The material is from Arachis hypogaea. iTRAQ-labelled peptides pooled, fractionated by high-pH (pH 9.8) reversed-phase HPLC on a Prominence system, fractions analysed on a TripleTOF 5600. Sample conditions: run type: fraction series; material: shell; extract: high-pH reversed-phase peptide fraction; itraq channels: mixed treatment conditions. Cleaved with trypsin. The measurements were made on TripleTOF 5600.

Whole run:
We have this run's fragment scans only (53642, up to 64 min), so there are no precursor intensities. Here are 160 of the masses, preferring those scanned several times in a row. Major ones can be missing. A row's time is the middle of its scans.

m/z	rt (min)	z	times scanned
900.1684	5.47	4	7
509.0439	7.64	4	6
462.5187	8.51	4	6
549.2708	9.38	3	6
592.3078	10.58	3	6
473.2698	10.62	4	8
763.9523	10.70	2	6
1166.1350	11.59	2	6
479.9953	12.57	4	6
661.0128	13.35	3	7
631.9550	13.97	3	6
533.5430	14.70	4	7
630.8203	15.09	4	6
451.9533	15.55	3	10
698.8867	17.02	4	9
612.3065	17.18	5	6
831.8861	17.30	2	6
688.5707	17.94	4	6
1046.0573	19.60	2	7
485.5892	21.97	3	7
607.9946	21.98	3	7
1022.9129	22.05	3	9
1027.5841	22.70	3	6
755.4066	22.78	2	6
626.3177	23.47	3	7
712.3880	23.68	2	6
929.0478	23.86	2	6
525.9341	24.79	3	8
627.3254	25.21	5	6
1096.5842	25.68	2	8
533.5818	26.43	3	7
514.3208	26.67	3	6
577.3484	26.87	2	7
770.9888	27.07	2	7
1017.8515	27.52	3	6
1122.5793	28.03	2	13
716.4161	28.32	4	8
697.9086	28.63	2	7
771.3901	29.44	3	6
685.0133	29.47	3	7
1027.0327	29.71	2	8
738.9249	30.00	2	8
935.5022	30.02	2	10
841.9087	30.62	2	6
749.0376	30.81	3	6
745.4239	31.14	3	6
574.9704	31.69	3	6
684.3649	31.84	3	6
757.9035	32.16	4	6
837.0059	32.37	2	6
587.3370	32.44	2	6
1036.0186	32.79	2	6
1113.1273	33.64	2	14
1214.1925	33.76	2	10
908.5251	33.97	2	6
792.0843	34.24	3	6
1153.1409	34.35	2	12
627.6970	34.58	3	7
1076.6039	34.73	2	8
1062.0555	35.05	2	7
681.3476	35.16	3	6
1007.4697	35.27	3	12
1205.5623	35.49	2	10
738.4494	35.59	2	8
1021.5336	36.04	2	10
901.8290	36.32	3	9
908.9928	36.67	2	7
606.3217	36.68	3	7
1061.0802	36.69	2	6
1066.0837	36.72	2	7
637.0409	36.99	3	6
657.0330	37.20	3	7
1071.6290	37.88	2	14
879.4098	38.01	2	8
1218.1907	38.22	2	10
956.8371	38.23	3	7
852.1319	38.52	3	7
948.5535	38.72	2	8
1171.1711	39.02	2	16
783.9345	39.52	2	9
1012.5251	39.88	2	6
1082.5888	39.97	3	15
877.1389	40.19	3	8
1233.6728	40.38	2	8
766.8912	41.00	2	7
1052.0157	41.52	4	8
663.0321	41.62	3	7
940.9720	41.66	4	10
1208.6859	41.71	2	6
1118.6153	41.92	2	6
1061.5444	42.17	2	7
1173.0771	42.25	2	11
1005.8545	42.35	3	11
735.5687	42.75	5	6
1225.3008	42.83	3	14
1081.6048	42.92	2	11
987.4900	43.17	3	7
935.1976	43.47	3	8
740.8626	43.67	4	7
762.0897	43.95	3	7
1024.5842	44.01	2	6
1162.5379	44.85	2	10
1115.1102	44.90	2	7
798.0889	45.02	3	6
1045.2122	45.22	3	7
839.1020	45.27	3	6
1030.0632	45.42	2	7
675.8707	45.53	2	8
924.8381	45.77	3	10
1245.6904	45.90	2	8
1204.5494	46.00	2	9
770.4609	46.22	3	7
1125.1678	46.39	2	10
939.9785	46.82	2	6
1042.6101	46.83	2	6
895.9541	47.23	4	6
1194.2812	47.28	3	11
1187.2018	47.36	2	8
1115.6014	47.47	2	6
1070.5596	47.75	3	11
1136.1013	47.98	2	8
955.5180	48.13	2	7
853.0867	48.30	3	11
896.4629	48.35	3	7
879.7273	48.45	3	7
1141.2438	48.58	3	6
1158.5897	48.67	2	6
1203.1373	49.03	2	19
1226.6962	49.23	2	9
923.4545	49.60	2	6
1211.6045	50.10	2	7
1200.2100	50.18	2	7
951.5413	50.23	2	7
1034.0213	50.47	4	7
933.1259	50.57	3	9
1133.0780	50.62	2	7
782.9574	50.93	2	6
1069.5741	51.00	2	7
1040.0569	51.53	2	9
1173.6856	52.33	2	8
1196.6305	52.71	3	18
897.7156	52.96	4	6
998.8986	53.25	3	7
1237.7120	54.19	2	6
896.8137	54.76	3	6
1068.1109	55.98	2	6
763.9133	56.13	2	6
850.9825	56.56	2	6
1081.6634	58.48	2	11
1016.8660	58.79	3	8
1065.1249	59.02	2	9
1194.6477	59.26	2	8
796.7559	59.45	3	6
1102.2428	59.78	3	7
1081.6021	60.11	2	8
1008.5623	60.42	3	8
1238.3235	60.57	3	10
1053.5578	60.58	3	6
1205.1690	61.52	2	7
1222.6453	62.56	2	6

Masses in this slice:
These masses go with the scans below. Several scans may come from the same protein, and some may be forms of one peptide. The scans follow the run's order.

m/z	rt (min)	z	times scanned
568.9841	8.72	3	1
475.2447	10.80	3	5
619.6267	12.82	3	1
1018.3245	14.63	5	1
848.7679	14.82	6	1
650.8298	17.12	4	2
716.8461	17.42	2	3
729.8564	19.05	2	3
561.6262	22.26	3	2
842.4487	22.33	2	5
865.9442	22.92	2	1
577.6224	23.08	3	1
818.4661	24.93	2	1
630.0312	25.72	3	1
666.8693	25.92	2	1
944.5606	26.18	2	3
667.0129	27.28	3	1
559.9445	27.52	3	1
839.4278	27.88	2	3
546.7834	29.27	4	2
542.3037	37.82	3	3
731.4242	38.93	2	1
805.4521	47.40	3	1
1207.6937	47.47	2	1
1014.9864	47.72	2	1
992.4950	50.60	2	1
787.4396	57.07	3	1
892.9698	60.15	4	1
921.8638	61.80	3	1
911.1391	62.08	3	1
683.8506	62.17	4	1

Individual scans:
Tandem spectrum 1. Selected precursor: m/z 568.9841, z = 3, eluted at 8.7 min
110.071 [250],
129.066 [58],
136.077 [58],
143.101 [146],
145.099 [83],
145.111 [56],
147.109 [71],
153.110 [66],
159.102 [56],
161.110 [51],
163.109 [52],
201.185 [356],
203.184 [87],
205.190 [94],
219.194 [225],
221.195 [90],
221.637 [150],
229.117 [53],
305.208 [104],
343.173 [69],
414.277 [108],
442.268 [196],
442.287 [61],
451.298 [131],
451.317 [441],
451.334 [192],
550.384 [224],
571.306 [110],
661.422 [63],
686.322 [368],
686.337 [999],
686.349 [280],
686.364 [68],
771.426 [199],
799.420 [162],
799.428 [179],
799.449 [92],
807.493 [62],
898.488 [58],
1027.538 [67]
Annotation:
| m/z | ion |
|---|---|
| 110.071 | imm H |
| 221.637 | b1++ |
| 229.117 | internal DI |
| 305.208 | tag ion |
| 414.277 | a1+ |
| 442.268 | b1+ |
| 451.317 | y1+ |
| 550.384 | y2+ |
| 571.306 | b2+ |
| 661.422 | y3-NH3+ |
| 686.337 | b3+ |
| 771.426 | a4+ |
| 799.428 | b4+ |
| 807.493 | y4+ |
| 898.488 | b5+ |
| 1027.538 | b6+ |
Proposed sequence: [+304.2054]-HEDIVEQVK[+304.2054] [99%]

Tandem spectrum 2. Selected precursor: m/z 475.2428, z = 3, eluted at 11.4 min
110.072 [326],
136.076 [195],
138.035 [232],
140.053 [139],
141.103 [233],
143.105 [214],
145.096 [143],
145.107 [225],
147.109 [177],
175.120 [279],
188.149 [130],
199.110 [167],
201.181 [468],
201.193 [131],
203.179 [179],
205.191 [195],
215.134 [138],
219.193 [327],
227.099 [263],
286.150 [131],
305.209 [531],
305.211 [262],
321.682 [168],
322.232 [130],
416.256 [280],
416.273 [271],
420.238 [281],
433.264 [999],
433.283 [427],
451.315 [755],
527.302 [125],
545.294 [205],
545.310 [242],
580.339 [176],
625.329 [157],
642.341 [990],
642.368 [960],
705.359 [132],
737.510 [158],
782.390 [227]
Annotation:
| m/z | ion |
|---|---|
| 175.120 | y1+ |
| 286.150 | y2-NH3+ |
| 305.211 | tag ion |
| 321.682 | y5++ |
| 416.256 | y3+ |
| 433.264 | b1+ |
| 527.302 | y4-H2O+ |
| 545.310 | y4+ |
| 580.339 | b2+ |
| 625.329 | y5-NH3+ |
| 642.368 | y5+ |
| 782.390 | b4+ |
Proposed sequence: [+304.2054]-QFSDPELQR [99%]

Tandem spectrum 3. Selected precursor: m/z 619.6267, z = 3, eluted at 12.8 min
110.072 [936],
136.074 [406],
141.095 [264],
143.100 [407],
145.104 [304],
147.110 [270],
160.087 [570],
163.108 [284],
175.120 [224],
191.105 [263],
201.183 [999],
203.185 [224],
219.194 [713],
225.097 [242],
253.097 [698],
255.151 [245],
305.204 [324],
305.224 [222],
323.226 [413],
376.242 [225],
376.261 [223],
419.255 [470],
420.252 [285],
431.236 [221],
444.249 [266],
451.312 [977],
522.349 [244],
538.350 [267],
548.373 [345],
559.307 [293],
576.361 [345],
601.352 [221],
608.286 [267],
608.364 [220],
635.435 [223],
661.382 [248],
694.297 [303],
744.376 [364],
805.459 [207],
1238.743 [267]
Annotation:
| m/z | ion |
|---|---|
| 110.072 | imm H |
| 136.074 | imm Y |
| 175.120 | y1+ |
| 225.097 | a2+ |
| 253.097 | b2+ |
| 255.151 | y2-NH3+ |
| 444.249 | y4+ |
| 608.286 | b5+ |
| 744.376 | y6+ |
Proposed sequence: DHLQNYIQTHYTAPR [45%] / anything else [55%]

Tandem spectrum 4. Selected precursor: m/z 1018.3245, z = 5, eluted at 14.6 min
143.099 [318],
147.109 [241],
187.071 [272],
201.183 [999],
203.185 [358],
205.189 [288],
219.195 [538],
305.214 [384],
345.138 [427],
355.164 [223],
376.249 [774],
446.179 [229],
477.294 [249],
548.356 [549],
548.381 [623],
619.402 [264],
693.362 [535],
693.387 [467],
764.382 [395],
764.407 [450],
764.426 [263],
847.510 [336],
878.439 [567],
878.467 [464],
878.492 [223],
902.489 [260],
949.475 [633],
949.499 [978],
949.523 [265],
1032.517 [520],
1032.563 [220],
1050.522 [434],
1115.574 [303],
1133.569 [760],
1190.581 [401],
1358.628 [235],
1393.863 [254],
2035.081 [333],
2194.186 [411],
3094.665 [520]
Annotation:
| m/z | ion |
|---|---|
| 187.071 | internal DA |
| 345.138 | internal TGAD |
| 376.249 | b1+ |
| 477.294 | b2+ |
| 548.381 | y2+ |
| 619.402 | y3+ |
| 693.362 | b4+ |
| 764.407 | b5+ |
| 847.510 | y5+ |
| 878.439 | b6+ |
| 902.489 | internal PEAGDK[+304.2054] |
| 949.499 | b7+ |
| 1032.517 | b8-H2O+ |
| 1032.563 | y20+++ |
| 1050.522 | b8+ |
| 1133.569 | b9-H2O+ |
| 1190.581 | b10-H2O+ |
| 1393.863 | y7+ |
| 2194.186 | y14+ |
Proposed sequence: [+304.2054]-ATTDANATTGADAAGENGVPEAGDK[+304.2054]PVQMETDNK[+304.2054]VEAPK[+304.2054] [90%]

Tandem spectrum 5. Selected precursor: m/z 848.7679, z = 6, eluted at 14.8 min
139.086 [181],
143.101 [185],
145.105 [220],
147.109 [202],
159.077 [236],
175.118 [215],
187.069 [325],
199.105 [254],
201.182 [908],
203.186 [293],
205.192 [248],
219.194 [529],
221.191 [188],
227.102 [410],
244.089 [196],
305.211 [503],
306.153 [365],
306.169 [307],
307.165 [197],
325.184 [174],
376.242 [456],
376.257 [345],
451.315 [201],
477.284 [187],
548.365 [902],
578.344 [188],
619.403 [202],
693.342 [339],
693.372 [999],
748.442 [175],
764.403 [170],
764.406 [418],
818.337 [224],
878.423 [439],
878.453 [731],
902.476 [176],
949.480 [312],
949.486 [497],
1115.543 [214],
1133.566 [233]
The same neutral mass as scan 4, in a different charge state and at about the same time. The peaks in common include that scan's b1+, b4+, b5+, b6+, b7+ and y3+.
Annotation:
| m/z | ion |
|---|---|
| 305.211 | tag ion |
| 325.184 | internal PVQ |
| 376.257 | b1+ |
| 451.315 | y1+ |
| 548.365 | y2+ |
| 578.344 | b3+ |
| 619.403 | y3+ |
| 693.372 | b4+ |
| 748.442 | y4+ |
| 764.406 | b5+ |
| 878.453 | b6+ |
| 949.486 | b7+ |
| 1133.566 | b9-H2O+ |
Proposed sequence: [+304.2054]-ATTDANATTGADAAGENGVPEAGDK[+304.2054]PVQMETDNK[+304.2054]VEAPK[+304.2054] [90%]

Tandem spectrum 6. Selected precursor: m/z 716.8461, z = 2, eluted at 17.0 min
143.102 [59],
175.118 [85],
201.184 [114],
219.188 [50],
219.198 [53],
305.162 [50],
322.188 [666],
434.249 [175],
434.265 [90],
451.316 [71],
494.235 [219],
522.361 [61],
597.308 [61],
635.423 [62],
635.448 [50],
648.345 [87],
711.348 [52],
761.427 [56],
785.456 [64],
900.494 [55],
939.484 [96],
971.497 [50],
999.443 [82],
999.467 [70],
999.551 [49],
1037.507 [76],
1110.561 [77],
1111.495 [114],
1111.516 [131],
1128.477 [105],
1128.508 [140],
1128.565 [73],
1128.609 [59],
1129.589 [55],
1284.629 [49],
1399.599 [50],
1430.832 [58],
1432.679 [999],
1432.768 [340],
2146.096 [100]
Annotation:
| m/z | ion |
|---|---|
| 175.118 | y1+ |
| 305.162 | y2-NH3+ |
| 322.188 | y2+ |
| 434.249 | b1+ |
| 494.235 | y4+ |
| 597.308 | b2+ |
| 711.348 | b3+ |
| 939.484 | b5+ |
| 999.443 | y8+ |
| 1111.516 | b7+ |
Proposed sequence: [+304.2054]-EYNLDGDFR [99%]

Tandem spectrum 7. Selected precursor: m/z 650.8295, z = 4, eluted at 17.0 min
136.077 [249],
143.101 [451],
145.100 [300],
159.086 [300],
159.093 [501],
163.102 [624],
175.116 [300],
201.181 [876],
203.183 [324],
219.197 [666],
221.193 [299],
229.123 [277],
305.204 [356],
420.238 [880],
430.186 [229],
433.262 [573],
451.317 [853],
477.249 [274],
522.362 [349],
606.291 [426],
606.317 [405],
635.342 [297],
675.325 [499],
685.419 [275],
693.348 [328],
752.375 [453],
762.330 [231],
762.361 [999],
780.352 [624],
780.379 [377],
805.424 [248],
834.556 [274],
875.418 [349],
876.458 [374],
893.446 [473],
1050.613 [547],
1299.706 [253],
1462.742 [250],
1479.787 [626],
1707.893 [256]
Annotation:
| m/z | ion |
|---|---|
| 159.093 | imm W |
| 175.116 | y1+ |
| 420.238 | b1+ |
| 675.325 | b4-H2O+ |
| 693.348 | b4+ |
| 752.375 | a5+ |
| 762.361 | b5-H2O+ |
| 780.379 | b5+ |
| 834.556 | y5+ |
| 893.446 | b6+ |
| 1050.613 | y7+ |
| 1462.742 | y10-NH3+ |
| 1479.787 | y10+ |
| 1707.893 | y12+ |
Proposed sequence: [+304.2054]-DGESSIVEWNESEGAVK[+304.2054]R [90%]

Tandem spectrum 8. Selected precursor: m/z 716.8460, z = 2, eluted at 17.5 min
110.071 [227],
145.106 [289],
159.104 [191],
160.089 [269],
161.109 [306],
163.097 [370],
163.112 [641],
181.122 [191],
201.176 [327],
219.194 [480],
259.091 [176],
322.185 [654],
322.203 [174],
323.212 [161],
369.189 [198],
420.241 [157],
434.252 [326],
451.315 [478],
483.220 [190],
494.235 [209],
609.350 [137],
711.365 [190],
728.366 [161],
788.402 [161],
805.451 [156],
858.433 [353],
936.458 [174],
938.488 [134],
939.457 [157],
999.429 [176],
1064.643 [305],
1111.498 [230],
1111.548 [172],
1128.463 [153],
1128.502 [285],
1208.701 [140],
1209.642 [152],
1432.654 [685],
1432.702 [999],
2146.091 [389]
Same precursor as scan 6. Recurring here: scan 6's b1+, b3+, b7+, y2+, y4+ and y8+.
Annotation:
| m/z | ion |
|---|---|
| 322.185 | y2+ |
| 434.252 | b1+ |
| 494.235 | y4+ |
| 711.365 | b3+ |
| 939.457 | b5+ |
| 999.429 | y8+ |
| 1111.498 | b7+ |
Proposed sequence: [+304.2054]-EYNLDGDFR [90%]

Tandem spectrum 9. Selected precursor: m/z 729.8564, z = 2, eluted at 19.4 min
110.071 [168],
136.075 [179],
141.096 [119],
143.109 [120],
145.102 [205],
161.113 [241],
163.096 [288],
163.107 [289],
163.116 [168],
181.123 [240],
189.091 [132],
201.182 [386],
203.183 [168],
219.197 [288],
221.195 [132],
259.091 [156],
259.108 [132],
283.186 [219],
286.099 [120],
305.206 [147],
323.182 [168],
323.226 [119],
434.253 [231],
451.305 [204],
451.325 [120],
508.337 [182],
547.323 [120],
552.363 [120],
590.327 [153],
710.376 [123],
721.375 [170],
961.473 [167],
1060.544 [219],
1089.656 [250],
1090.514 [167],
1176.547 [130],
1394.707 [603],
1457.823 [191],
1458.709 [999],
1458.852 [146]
Annotation:
| m/z | ion |
|---|---|
| 434.253 | b1+ |
| 710.376 | b3+ |
| 961.473 | y8-CH4SO+ |
Proposed sequence: [+304.2054]-EFEM[+15.9949]ALQDR [90%]

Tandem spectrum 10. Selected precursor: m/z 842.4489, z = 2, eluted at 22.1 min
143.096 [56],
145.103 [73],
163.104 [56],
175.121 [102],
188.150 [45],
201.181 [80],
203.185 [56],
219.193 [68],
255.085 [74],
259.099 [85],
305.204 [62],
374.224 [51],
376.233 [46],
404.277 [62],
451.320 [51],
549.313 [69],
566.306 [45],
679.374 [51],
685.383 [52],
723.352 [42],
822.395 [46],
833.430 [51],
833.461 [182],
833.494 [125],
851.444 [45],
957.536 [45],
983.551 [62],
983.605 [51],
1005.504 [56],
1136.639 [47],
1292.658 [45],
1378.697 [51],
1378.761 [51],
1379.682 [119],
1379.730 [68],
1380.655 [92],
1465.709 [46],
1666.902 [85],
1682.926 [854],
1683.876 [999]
Annotation:
| m/z | ion |
|---|---|
| 175.121 | y1+ |
| 549.313 | y4+ |
| 566.306 | b3+ |
| 833.430 | b6-H2O+ |
| 833.461 | y7+ |
| 851.444 | b6+ |
| 1005.504 | y9+ |
| 1292.658 | y12+ |
| 1378.697 | b11-NH3+ |
Proposed sequence: [+304.2054]-SSSIGN[+0.9840]GVQFLNR [85%] / anything else [15%]

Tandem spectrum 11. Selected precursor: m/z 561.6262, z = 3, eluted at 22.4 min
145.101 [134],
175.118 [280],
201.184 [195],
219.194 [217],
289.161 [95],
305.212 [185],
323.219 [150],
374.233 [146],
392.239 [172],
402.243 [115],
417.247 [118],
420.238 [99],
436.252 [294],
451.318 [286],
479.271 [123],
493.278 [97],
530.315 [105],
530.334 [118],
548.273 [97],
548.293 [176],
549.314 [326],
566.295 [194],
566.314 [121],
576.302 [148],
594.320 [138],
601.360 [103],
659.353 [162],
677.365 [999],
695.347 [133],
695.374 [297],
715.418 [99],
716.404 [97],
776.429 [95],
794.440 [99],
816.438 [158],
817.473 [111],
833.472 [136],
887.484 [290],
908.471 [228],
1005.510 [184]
Relative to scan 10, this peptide measures about 1.03 Da lighter. Shared peaks include scan 10's b3+, y1+, y4+ and y7+.
Annotation:
| m/z | ion |
|---|---|
| 175.118 | y1+ |
| 289.161 | y2+ |
| 305.212 | tag ion |
| 392.239 | b1+ |
| 402.243 | y3+ |
| 479.271 | b2+ |
| 548.293 | b3-H2O+ |
| 549.314 | y4+ |
| 566.314 | b3+ |
| 594.320 | y11-NH3++ |
| 677.365 | y5+ |
| 776.429 | y6+ |
| 816.438 | y7-NH3+ |
| 833.472 | y7+ |
Proposed sequence: [+304.2054]-SSSIGNGVQFLNR [99%]

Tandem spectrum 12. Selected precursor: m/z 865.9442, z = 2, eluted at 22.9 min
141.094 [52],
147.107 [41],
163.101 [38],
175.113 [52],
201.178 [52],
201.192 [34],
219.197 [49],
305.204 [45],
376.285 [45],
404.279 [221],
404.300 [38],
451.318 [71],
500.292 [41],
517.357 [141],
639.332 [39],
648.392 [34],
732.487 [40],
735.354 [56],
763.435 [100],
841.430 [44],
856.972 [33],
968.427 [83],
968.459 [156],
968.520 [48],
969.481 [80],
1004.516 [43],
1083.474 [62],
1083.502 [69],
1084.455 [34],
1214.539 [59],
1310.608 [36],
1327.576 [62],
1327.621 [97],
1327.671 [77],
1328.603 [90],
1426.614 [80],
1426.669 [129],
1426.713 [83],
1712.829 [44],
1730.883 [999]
Annotation:
| m/z | ion |
|---|---|
| 376.285 | a1+ |
| 404.279 | b1+ |
| 517.357 | b2+ |
| 639.332 | y5+ |
| 763.435 | b4+ |
| 968.459 | y8+ |
| 1083.502 | y9+ |
| 1214.539 | y10+ |
| 1310.608 | y11-NH3+ |
| 1327.621 | y11+ |
Proposed sequence: [+304.2054]-VIMN[+0.9840]NQSGYLMR [75%] / anything else [25%]

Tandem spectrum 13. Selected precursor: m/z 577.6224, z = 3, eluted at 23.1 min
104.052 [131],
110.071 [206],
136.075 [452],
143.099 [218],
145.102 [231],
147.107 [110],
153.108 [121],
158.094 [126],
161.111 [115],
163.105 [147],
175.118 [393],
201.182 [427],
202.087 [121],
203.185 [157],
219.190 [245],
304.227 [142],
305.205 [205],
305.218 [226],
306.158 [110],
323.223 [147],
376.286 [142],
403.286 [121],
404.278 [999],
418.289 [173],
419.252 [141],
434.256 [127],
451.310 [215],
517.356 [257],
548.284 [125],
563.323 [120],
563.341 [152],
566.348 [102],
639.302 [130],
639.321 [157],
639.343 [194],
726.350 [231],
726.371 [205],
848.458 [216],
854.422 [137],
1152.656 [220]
Annotation:
| m/z | ion |
|---|---|
| 104.052 | imm M |
| 136.075 | imm Y |
| 158.094 | y1-NH3+ |
| 175.118 | y1+ |
| 306.158 | y2+ |
| 376.286 | a1+ |
| 404.278 | b1+ |
| 419.252 | y3+ |
| 517.356 | b2+ |
| 639.321 | y5+ |
| 726.371 | y6+ |
| 854.422 | y7+ |
Proposed sequence: [+304.2054]-VIMNN[+0.9840]QSGYLMR [50%] / [+304.2054]-VIMN[+0.9840]NQSGYLMR [25%] / [+304.2054]-VIMNNQSGYLMR at M+1 [15%]

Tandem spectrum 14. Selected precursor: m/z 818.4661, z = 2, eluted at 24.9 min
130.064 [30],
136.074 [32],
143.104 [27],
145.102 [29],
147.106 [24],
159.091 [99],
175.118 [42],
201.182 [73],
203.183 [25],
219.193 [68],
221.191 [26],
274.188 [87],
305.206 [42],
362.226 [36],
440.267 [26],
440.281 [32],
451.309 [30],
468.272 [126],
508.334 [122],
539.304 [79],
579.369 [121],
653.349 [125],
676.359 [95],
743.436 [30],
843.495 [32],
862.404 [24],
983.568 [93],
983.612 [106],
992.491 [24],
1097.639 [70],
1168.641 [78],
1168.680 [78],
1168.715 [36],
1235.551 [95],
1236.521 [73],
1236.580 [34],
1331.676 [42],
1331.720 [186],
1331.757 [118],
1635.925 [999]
Annotation:
| m/z | ion |
|---|---|
| 136.074 | imm Y |
| 175.118 | y1+ |
| 274.188 | y2+ |
| 440.281 | a1+ |
| 468.272 | b1+ |
| 539.304 | b2+ |
| 653.349 | b3+ |
| 1097.639 | y10+ |
| 1168.680 | y11+ |
| 1635.925 | precursor+ |
Proposed sequence: [+304.2054]-YANPVLLSAEVR [90%]

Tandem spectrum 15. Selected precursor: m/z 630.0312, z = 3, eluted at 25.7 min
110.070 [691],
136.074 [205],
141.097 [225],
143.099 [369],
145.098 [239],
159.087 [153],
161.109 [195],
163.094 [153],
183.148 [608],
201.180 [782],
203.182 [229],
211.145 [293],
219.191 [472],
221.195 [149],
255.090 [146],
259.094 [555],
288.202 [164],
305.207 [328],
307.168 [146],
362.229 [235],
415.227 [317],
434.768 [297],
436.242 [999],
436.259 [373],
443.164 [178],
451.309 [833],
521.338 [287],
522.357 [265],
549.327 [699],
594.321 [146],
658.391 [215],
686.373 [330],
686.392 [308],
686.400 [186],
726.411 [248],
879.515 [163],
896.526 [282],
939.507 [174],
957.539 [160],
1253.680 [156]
Annotation:
| m/z | ion |
|---|---|
| 110.070 | imm H |
| 436.259 | b1+ |
| 521.338 | a2+ |
| 522.357 | y2+ |
| 549.327 | b2+ |
| 658.391 | a3+ |
| 686.400 | b3+ |
| 879.515 | y5+ |
| 896.526 | b5+ |
| 1253.680 | b8+ |
Proposed sequence: [+304.2054]-MIHPIIDELAK[+304.2054] [99%]

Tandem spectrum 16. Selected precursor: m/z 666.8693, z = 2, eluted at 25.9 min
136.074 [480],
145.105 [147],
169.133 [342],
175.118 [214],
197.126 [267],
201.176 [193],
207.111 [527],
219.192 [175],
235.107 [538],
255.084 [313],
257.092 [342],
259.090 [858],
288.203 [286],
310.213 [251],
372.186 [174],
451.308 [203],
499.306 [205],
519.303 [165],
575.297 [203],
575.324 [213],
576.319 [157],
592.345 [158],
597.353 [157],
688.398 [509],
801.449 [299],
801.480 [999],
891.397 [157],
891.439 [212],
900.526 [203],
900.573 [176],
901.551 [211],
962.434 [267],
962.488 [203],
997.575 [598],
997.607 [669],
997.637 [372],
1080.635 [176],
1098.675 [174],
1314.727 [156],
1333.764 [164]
Annotation:
| m/z | ion |
|---|---|
| 136.074 | imm Y |
| 175.118 | y1+ |
| 207.111 | a2+ |
| 235.107 | b2+ |
| 288.203 | y2+ |
| 310.213 | internal PVL |
| 499.306 | y9++ |
| 575.324 | y5+ |
| 688.398 | y6+ |
| 801.480 | y7+ |
| 997.607 | y9+ |
| 1080.635 | y10-H2O+ |
Proposed sequence: YATPVLLSAEIR [99%]

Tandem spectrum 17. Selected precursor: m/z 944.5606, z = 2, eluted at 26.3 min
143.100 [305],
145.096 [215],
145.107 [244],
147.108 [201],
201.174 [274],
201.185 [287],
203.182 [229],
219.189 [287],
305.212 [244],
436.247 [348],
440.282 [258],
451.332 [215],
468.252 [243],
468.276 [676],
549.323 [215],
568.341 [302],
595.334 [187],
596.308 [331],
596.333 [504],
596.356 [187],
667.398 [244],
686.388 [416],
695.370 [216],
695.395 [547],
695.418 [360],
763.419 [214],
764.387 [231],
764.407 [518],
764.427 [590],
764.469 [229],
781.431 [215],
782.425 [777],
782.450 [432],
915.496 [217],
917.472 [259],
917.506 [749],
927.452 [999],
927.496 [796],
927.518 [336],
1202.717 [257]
Annotation:
| m/z | ion |
|---|---|
| 305.212 | tag ion |
| 436.247 | b1+ |
| 686.388 | b3+ |
| 764.469 | y4+ |
| 1202.717 | y8+ |
Proposed sequence: [+304.2054]-MIHPIIDELAK[+304.2054] [90%]

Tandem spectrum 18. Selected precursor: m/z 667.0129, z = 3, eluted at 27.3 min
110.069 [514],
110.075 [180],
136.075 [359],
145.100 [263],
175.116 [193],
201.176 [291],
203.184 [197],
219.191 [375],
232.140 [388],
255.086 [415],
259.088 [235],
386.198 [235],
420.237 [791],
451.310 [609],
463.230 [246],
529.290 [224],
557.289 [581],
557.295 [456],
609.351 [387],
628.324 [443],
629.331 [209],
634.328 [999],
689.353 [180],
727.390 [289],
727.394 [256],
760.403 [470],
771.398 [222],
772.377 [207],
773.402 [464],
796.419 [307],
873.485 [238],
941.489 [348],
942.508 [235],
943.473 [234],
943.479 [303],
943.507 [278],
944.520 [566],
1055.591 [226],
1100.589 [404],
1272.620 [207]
Annotation:
| m/z | ion |
|---|---|
| 110.069 | imm H |
| 136.075 | imm Y |
| 175.116 | y1+ |
| 420.237 | b1+ |
| 463.230 | b6-H2O++ |
| 557.295 | b2+ |
| 628.324 | b3+ |
| 629.331 | b3+ M+1 |
| 727.394 | b4+ |
| 796.419 | b5-H2O+ |
| 942.508 | y8+ |
| 943.479 | b6+ |
| 943.507 | y8+ M+1 |
| 1055.591 | y9+ |
Proposed sequence: [+304.2054]-DHAVSELGIYGTYLR at M+1 [99%]

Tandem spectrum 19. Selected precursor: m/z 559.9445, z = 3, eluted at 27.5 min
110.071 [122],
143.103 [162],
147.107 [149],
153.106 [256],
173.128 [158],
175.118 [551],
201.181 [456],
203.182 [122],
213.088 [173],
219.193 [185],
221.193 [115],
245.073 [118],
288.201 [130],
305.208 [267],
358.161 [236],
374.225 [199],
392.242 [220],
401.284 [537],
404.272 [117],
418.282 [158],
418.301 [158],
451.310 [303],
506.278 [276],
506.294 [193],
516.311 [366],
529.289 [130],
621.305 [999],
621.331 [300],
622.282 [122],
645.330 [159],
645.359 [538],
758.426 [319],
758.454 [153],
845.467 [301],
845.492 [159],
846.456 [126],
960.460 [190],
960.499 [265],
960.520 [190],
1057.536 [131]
Annotation:
| m/z | ion |
|---|---|
| 175.118 | y1+ |
| 288.201 | y2+ |
| 305.208 | tag ion |
| 392.242 | b1+ |
| 401.284 | y3+ |
| 621.305 | b3+ |
| 1057.536 | y9+ |
Proposed sequence: [+304.2054]-SDNQNGNNELLR [95%]

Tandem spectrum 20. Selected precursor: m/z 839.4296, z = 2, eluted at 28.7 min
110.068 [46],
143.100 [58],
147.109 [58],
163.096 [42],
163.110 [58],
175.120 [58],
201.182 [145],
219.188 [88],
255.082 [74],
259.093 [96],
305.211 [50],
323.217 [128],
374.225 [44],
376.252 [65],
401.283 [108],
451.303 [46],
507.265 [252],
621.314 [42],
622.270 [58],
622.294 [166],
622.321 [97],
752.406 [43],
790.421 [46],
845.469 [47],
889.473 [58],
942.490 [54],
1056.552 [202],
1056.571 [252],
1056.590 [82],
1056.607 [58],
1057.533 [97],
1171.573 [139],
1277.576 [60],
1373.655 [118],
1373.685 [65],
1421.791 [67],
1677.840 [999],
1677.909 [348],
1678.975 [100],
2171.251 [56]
The same neutral mass as scan 19, at another charge. Recurring here: that scan's b3+, y1+, y3+ and y9+.
Annotation:
| m/z | ion |
|---|---|
| 175.120 | y1+ |
| 305.211 | tag ion |
| 401.283 | y3+ |
| 507.265 | b2+ |
| 621.314 | b3+ |
| 1057.533 | y9+ |
| 1171.573 | y10+ |
| 1277.576 | b9+ |
| 1677.840 | precursor+ |
Proposed sequence: [+304.2054]-SDNQNGNNELLR [90%]

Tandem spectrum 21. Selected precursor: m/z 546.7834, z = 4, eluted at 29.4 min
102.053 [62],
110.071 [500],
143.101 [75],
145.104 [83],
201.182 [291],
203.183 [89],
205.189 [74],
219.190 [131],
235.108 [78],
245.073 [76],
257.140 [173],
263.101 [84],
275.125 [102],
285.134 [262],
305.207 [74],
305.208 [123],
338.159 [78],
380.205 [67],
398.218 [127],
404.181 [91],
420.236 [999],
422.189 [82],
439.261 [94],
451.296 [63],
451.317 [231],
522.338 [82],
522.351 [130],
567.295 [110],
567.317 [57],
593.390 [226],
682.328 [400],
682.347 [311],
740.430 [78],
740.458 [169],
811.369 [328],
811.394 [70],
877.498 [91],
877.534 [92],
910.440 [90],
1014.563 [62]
Annotation:
| m/z | ion |
|---|---|
| 102.053 | imm E |
| 110.071 | imm H |
| 235.108 | internal FD-CO |
| 245.073 | internal DE |
| 257.140 | internal FH-CO |
| 263.101 | internal FD |
| 275.125 | internal HH |
| 285.134 | internal FH |
| 305.208 | tag ion |
| 398.218 | internal LFH |
| 420.236 | b1+ |
| 422.189 | internal FHH |
| 439.261 | y5++ |
| 451.317 | y1+ |
| 522.351 | y2+ |
| 567.295 | b2+ |
| 593.390 | y3+ |
| 682.328 | b3+ |
| 740.458 | y4+ |
| 811.369 | b4+ |
| 877.498 | y5+ |
| 910.440 | b5+ |
| 1014.563 | y6+ |
Proposed sequence: [+304.2054]-DFDEVLFHHFAAK[+304.2054] [99%]

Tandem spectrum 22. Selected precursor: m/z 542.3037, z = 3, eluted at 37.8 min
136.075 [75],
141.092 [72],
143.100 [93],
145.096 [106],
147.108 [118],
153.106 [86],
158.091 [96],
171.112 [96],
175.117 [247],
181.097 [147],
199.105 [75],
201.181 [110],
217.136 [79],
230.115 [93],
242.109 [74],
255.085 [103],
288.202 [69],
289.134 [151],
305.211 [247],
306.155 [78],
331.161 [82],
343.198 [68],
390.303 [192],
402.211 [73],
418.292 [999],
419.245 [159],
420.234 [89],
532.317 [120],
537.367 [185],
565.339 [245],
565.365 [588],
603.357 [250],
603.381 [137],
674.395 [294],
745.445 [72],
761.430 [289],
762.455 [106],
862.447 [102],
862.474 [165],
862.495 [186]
Annotation:
| m/z | ion |
|---|---|
| 158.091 | y1-NH3+ |
| 171.112 | internal PT-CO |
| 175.117 | y1+ |
| 181.097 | internal PT-H2O |
| 199.105 | internal PT |
| 289.134 | y2-NH3+ |
| 305.211 | tag ion |
| 306.155 | y2+ |
| 331.161 | internal TSAA |
| 390.303 | a1+ |
| 402.211 | y3-NH3+ |
| 418.292 | b1+ |
| 419.245 | y3+ |
| 532.317 | y4+ |
| 537.367 | a2+ |
| 565.365 | b2+ |
| 603.357 | y5+ |
| 674.395 | y6+ |
| 745.445 | b4-H2O+ |
| 761.430 | y7+ |
| 862.474 | y8+ |
Proposed sequence: [+304.2054]-IFPTTSAAILMR [99%]

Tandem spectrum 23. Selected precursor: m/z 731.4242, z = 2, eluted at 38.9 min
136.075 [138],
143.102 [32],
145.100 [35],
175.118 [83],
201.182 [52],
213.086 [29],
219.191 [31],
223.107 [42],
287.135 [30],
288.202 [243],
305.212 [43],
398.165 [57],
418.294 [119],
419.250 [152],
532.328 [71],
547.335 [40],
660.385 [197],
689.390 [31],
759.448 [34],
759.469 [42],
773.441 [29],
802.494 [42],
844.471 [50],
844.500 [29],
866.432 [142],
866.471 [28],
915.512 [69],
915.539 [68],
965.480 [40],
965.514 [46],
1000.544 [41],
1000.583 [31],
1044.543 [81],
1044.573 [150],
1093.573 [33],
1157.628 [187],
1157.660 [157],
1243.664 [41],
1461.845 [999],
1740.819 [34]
Annotation:
| m/z | ion |
|---|---|
| 175.118 | y1+ |
| 288.202 | y2+ |
| 305.212 | tag ion |
| 418.294 | b1+ |
| 547.335 | b2+ |
| 773.441 | y7+ |
| 802.494 | b5+ |
| 844.500 | y8+ |
| 915.539 | y9+ |
| 1044.573 | y10+ |
| 1461.845 | precursor+ |
Proposed sequence: [+304.2054]-LEAALAATEIR [99%]

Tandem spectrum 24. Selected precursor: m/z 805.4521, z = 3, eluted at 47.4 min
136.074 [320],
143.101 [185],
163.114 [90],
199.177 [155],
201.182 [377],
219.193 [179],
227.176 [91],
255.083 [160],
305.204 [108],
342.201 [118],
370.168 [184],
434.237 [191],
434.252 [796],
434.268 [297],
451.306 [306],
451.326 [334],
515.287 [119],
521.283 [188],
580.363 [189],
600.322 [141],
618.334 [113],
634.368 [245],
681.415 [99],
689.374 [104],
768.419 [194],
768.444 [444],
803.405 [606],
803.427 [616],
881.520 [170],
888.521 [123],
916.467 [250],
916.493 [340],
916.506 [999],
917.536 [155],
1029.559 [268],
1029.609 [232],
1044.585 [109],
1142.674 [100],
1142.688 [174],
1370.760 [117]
Annotation:
| m/z | ion |
|---|---|
| 136.074 | imm Y |
| 227.176 | internal LI |
| 342.201 | internal LLD |
| 434.252 | b1+ |
| 451.326 | y1+ |
| 580.363 | y2+ |
| 600.322 | b3-H2O+ |
| 618.334 | b3+ |
| 681.415 | y3+ |
| 689.374 | b4+ |
| 768.444 | y4+ |
| 803.427 | b5+ |
| 881.520 | y5+ |
| 916.506 | b6+ |
| 1029.609 | b7+ |
| 1044.585 | y6+ |
| 1142.674 | b8+ |
| 1370.760 | b10+ |
Proposed sequence: [+304.2054]-EPSANLILLDYISTEK[+304.2054] [99%]

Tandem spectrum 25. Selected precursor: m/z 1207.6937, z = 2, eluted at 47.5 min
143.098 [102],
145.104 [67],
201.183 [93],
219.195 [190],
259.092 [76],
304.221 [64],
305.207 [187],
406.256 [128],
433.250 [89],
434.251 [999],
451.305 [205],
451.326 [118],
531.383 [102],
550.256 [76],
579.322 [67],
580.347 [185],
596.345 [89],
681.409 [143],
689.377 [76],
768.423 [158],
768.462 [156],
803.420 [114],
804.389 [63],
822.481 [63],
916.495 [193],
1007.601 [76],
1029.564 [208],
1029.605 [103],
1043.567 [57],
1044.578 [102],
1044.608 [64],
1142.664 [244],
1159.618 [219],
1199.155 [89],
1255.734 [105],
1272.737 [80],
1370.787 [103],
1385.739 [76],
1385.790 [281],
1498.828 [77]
The same neutral mass as scan 24, at another charge and at about the same time. Recurring here: scan 24's b5+, b6+, b7+, b8+, b10+, y1+, y3+ and y6+.
Annotation:
| m/z | ion |
|---|---|
| 406.256 | a1+ |
| 434.251 | b1+ |
| 451.326 | y1+ |
| 596.345 | internal PSANLI |
| 681.409 | y3+ |
| 689.377 | b4+ |
| 803.420 | b5+ |
| 916.495 | b6+ |
| 1029.605 | b7+ |
| 1044.578 | y6+ |
| 1142.664 | b8+ |
| 1159.618 | y7+ |
| 1199.155 | precursor-NH3++ |
| 1255.734 | b9+ |
| 1370.787 | b10+ |
| 1385.790 | y9+ |
Proposed sequence: [+304.2054]-EPSANLILLDYISTEK[+304.2054] [99%]

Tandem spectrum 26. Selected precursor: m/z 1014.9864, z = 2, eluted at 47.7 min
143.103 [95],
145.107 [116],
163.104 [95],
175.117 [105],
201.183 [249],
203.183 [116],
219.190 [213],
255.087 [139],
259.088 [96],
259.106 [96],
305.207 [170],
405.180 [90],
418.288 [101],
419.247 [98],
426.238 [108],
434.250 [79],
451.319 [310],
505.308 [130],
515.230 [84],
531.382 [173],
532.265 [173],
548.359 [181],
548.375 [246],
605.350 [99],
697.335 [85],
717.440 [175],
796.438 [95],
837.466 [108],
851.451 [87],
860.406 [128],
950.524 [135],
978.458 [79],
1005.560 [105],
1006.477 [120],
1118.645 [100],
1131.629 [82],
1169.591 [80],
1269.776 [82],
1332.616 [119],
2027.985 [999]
Annotation:
| m/z | ion |
|---|---|
| 175.117 | y1+ |
| 419.247 | b1+ |
| 515.230 | y4-NH3+ |
| 532.265 | y4+ |
| 697.335 | b3+ |
| 860.406 | b4+ |
| 1006.477 | precursor-NH3++ |
| 1332.616 | y10+ |
Proposed sequence: [+304.2054]-NYDYFEFLTPEMR [90%]

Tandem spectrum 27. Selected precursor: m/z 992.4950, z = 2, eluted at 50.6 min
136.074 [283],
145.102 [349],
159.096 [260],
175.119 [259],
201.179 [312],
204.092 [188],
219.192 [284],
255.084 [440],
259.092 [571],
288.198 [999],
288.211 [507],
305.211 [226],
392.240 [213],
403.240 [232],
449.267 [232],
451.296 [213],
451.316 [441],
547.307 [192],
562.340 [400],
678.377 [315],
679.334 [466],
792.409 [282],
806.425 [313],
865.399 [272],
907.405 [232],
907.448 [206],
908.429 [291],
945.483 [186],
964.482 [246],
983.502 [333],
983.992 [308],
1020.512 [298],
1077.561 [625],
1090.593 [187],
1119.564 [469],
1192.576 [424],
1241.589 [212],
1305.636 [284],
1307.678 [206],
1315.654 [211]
Annotation:
| m/z | ion |
|---|---|
| 175.119 | y1+ |
| 288.198 | y2+ |
| 305.211 | tag ion |
| 392.240 | b1+ |
| 449.267 | b2+ |
| 562.340 | b3+ |
| 679.334 | y5+ |
| 792.409 | b5+ |
| 865.399 | y7+ |
| 907.448 | b6+ |
| 964.482 | y8+ |
| 983.502 | precursor-H2O++ |
| 983.992 | precursor-NH3++ |
| 1020.512 | b7+ |
| 1077.561 | y9+ |
| 1119.564 | b8+ |
| 1192.576 | y10+ |
| 1305.636 | b10+ |
Proposed sequence: [+304.2054]-SGLDDDLVADFEDLR [99%]

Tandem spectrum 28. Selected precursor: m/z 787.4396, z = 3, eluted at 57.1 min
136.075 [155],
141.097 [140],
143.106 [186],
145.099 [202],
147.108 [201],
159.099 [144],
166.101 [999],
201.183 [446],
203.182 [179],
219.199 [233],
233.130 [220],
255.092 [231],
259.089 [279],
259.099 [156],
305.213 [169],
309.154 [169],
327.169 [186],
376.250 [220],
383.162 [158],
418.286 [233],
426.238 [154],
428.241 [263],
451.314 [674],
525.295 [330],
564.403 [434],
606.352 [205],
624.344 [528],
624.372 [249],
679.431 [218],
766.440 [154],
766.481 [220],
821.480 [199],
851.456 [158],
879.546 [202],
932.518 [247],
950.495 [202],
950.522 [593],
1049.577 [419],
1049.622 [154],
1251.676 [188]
Annotation:
| m/z | ion |
|---|---|
| 305.213 | tag ion |
| 309.154 | internal PTQ-H2O |
| 327.169 | internal PTQ |
| 376.250 | b1+ |
| 426.238 | internal PTQV |
| 451.314 | y1+ |
| 564.403 | y2+ |
| 606.352 | b3-H2O+ |
| 624.372 | b3+ |
| 679.431 | y3+ |
| 879.546 | y5+ |
| 932.518 | b6-H2O+ |
| 950.522 | b6+ |
| 1049.577 | b7+ |
| 1251.676 | b9+ |
Proposed sequence: [+304.2054]-AFTPTQVMAMVLSN[+0.9840]LK[+304.2054] [99%]

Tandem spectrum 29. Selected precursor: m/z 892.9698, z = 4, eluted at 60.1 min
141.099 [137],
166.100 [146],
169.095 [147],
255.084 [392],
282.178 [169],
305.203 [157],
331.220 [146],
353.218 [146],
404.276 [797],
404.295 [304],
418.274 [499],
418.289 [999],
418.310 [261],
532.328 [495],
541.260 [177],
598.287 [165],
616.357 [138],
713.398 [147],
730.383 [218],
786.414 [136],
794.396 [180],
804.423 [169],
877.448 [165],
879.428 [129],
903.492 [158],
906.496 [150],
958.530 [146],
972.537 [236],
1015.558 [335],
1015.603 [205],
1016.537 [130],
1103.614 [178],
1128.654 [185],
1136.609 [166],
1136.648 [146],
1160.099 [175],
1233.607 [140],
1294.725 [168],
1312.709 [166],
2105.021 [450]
Annotation:
| m/z | ion |
|---|---|
| 331.220 | y2+ |
| 353.218 | internal PAAL |
| 404.276 | b1+ |
| 616.357 | b3+ |
| 730.383 | y5+ |
| 786.414 | b5-H2O+ |
| 794.396 | y13-NH3++ |
| 804.423 | b5+ |
| 903.492 | b6+ |
| 972.537 | b7-H2O+ |
| 1103.614 | b8+ |
| 1160.099 | y21++ |
| 1233.607 | y22++ |
| 2105.021 | y19+ |
Proposed sequence: [+304.2054]-VPDSTVSIFTIGSTSPAALLYDALDHFDRR [90%]

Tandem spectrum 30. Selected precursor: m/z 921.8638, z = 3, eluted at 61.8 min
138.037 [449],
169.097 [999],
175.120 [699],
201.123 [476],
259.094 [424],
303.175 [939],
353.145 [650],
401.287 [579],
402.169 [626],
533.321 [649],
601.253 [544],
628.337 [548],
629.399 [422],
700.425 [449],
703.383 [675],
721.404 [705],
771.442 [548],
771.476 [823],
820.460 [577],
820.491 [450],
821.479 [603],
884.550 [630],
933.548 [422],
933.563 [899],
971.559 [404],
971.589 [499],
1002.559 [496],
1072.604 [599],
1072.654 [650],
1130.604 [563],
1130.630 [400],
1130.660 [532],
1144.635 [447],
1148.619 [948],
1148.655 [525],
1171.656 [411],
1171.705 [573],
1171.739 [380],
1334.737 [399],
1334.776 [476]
Annotation:
| m/z | ion |
|---|---|
| 169.097 | internal PA |
| 175.120 | y1+ |
| 201.123 | internal TV |
| 401.287 | y3+ |
| 533.321 | b2+ |
| 629.399 | y5+ |
| 700.425 | y6+ |
| 703.383 | b4-H2O+ |
| 721.404 | b4+ |
| 771.476 | y7+ |
| 820.460 | b5+ |
| 884.550 | y8+ |
| 933.563 | b6+ |
| 971.589 | y9+ |
| 1002.559 | b7-H2O+ |
| 1072.604 | y20++ |
| 1072.654 | y10+ |
| 1130.630 | b8-H2O+ |
| 1148.655 | b8+ |
| 1171.705 | y11+ |
| 1334.776 | y12+ |
Proposed sequence: [+304.2054]-LDSTVLSQPAIYVTSLAAVELLR [99%]

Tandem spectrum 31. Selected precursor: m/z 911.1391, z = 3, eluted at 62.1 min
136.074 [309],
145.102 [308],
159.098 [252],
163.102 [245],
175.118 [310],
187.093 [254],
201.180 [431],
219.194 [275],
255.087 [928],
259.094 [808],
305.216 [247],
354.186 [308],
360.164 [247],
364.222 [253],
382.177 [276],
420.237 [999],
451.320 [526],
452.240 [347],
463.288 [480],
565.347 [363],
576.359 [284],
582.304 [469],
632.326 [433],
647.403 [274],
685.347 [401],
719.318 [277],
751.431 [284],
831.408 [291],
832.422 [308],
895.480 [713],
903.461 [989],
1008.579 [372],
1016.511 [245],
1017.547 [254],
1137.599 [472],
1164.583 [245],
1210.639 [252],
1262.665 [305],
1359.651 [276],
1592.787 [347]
Annotation:
| m/z | ion |
|---|---|
| 420.237 | b1+ |
| 451.320 | y1+ |
| 565.347 | y2+ |
| 632.326 | b3+ |
| 751.431 | y3+ |
| 832.422 | b5+ |
| 895.480 | y5+ |
| 903.461 | b6+ |
| 1008.579 | y6+ |
| 1210.639 | y8+ |
| 1262.665 | b9+ |
| 1592.787 | b12+ |
Proposed sequence: [+304.2054]-DPDSIALM[+15.9949]VMQAMLGSWNK[+304.2054] [98%]

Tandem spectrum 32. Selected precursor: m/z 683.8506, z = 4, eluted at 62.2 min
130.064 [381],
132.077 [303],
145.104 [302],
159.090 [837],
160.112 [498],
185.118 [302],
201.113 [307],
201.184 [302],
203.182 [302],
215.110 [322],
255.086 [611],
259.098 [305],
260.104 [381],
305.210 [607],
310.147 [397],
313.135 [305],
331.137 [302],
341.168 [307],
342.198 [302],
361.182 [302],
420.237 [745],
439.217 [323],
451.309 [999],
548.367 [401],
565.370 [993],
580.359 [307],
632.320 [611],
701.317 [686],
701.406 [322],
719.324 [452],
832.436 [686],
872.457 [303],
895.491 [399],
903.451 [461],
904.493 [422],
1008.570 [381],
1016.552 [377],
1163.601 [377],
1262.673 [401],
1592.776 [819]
Annotation:
| m/z | ion |
|---|---|
| 159.090 | imm W |
| 260.104 | internal MQ |
| 305.210 | tag ion |
| 331.137 | internal GSW |
| 420.237 | b1+ |
| 451.309 | y1+ |
| 565.370 | y2+ |
| 632.320 | b3+ |
| 832.436 | b5+ |
| 895.491 | y5+ |
| 1008.570 | y6+ |
| 1016.552 | b7+ |
| 1163.601 | b8+ |
| 1262.673 | b9+ |
| 1592.776 | b12+ |
Proposed sequence: [+304.2054]-DPDSIALM[+15.9949]VMQAMLGSWNK[+304.2054] at M+1 [80%] / [+304.2054]-DPDSIALMVM[+15.9949]QAMLGSWNK[+304.2054] at M+1 [10%] / [+304.2054]-DPDSIALM[+15.9949]VMQ[+0.9840]AMLGSWNK[+304.2054] [5%] / [+304.2054]-DPDSIALMVMQAM[+15.9949]LGSWNK[+304.2054] at M+1 [5%]

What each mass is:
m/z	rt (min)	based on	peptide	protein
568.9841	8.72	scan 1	[+304.2054]-HEDIVEQVK[+304.2054]	mitochondrial processing peptidase (A0A445CG04)
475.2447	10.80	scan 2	[+304.2054]-QFSDPELQR	Uncharacterized protein (A0A445CIH8)
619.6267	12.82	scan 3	DHLQNYIQTHYTAPR (only a guess)	mitochondrial processing peptidase (A0A445CG04), if the peptide is right
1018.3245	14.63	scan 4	[+304.2054]-ATTDANATTGADAAGENGVPEAGDK[+304.2054]PVQMETDNK[+304.2054]VEAPK[+304.2054]	Uncharacterized protein (A0A445CIH8)
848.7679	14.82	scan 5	[+304.2054]-ATTDANATTGADAAGENGVPEAGDK[+304.2054]PVQMETDNK[+304.2054]VEAPK[+304.2054]	Uncharacterized protein (A0A445CIH8)
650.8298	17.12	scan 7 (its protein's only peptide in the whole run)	[+304.2054]-DGESSIVEWNESEGAVK[+304.2054]R	CTLH domain-containing protein (A0A445E9T9) (rests on one peptide)
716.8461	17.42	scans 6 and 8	[+304.2054]-EYNLDGDFR	Sucrose synthase (A0A444YIE4)
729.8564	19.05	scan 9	[+304.2054]-EFEM[+15.9949]ALQDR	Uncharacterized protein (A0A445CIH8)
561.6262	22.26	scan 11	[+304.2054]-SSSIGNGVQFLNR	Sucrose synthase (A0A444YIE4)
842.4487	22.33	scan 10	[+304.2054]-SSSIGN[+0.9840]GVQFLNR	Sucrose synthase (A0A444YIE4)
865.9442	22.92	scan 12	[+304.2054]-VIMN[+0.9840]NQSGYLMR (uncertain)	Glutathione synthetase (A0A444YK58), if the peptide is right
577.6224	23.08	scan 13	[+304.2054]-VIMNN[+0.9840]QSGYLMR (modification uncertain)	Glutathione synthetase (A0A444YK58)
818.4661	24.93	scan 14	[+304.2054]-YANPVLLSAEVR	a variant or close relative of Uncharacterized protein (A0A445CIH8)
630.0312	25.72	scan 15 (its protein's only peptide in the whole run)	[+304.2054]-MIHPIIDELAK[+304.2054]	Thioredoxin domain-containing protein (A0A444Y4E5) (rests on one peptide)
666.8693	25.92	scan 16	YATPVLLSAEIR	Uncharacterized protein (A0A445CIH8)
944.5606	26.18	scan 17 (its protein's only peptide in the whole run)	[+304.2054]-MIHPIIDELAK[+304.2054]	Thioredoxin domain-containing protein (A0A444Y4E5) (rests on one peptide)
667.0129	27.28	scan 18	[+304.2054]-DHAVSELGIYGTYLR at M+1	Glutathione synthetase (A0A444YK58)
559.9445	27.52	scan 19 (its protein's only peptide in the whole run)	[+304.2054]-SDNQNGNNELLR	Small acidic protein-like domain-containing protein (A0A445AI12) (rests on one peptide)
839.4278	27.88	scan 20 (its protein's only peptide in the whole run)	[+304.2054]-SDNQNGNNELLR	Small acidic protein-like domain-containing protein (A0A445AI12) (rests on one peptide)
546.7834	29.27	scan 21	[+304.2054]-DFDEVLFHHFAAK[+304.2054]	Uncharacterized protein (A0A445CIH8)
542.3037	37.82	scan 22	[+304.2054]-IFPTTSAAILMR	Glutathione synthetase (A0A444YK58)
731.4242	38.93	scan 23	[+304.2054]-LEAALAATEIR	Malonyl-CoA:ACP transacylase (MAT) domain-containing protein (A0A445EVS9)
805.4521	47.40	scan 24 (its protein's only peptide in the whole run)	[+304.2054]-EPSANLILLDYISTEK[+304.2054]	MPN domain-containing protein (A0A445C2Z7) (rests on one peptide)
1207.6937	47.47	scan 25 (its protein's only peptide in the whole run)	[+304.2054]-EPSANLILLDYISTEK[+304.2054]	MPN domain-containing protein (A0A445C2Z7) (rests on one peptide)
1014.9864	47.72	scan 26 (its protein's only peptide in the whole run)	[+304.2054]-NYDYFEFLTPEMR	Choline transporter-like protein (A0A445BFP1) (rests on one peptide)
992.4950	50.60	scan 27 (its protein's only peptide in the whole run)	[+304.2054]-SGLDDDLVADFEDLR	HNH nuclease domain-containing protein (A0A445EJC4) (rests on one peptide)
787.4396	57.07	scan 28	[+304.2054]-AFTPTQVMAMVLSN[+0.9840]LK[+304.2054]	Uncharacterized protein (A0A445CIH8)
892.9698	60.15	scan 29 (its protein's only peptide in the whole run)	[+304.2054]-VPDSTVSIFTIGSTSPAALLYDALDHFDRR	Protein VACUOLELESS1 (A0A444WZQ0) (rests on one peptide)
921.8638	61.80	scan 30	[+304.2054]-LDSTVLSQPAIYVTSLAAVELLR	Malonyl-CoA:ACP transacylase (MAT) domain-containing protein (A0A445EVS9)
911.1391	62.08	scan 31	[+304.2054]-DPDSIALM[+15.9949]VMQAMLGSWNK[+304.2054]	mitochondrial processing peptidase (A0A445CG04)
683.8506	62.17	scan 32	[+304.2054]-DPDSIALM[+15.9949]VMQAMLGSWNK[+304.2054] at M+1 (modification uncertain)	mitochondrial processing peptidase (A0A445CG04)

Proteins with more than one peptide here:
- Scans 1, 31 and 32: 2 peptides of mitochondrial processing peptidase (Ahy_A07g036377, A0A445CG04). These scans cover residues 288-296 and 348-366 of its 530 residues. Scan 3 may belong here too.
- Scans 2, 4, 5, 9, 14, 16, 21 and 28: 7 peptides of Uncharacterized protein (Ahy_A07g037359, A0A445CIH8) or of its close relatives.
- Scans 6, 8, 10 and 11: 2 peptides of Sucrose synthase (Ahy_B06g080596, A0A444YIE4). These scans cover residues 153-165 and 637-645 of its 813 residues.
- Scans 13, 18 and 22: 3 peptides of Glutathione synthetase (Ahy_B06g081108, A0A444YK58). These scans cover residues 498-509, 516-530 and 535-546 of its 570 residues. Scan 12 may belong here too.
- Scans 23 and 30: 2 peptides of Malonyl-CoA:ACP transacylase (MAT) domain-containing protein (Ahy_A01g004327, A0A445EVS9). These scans cover residues 271-293 and 436-446 of its 523 residues.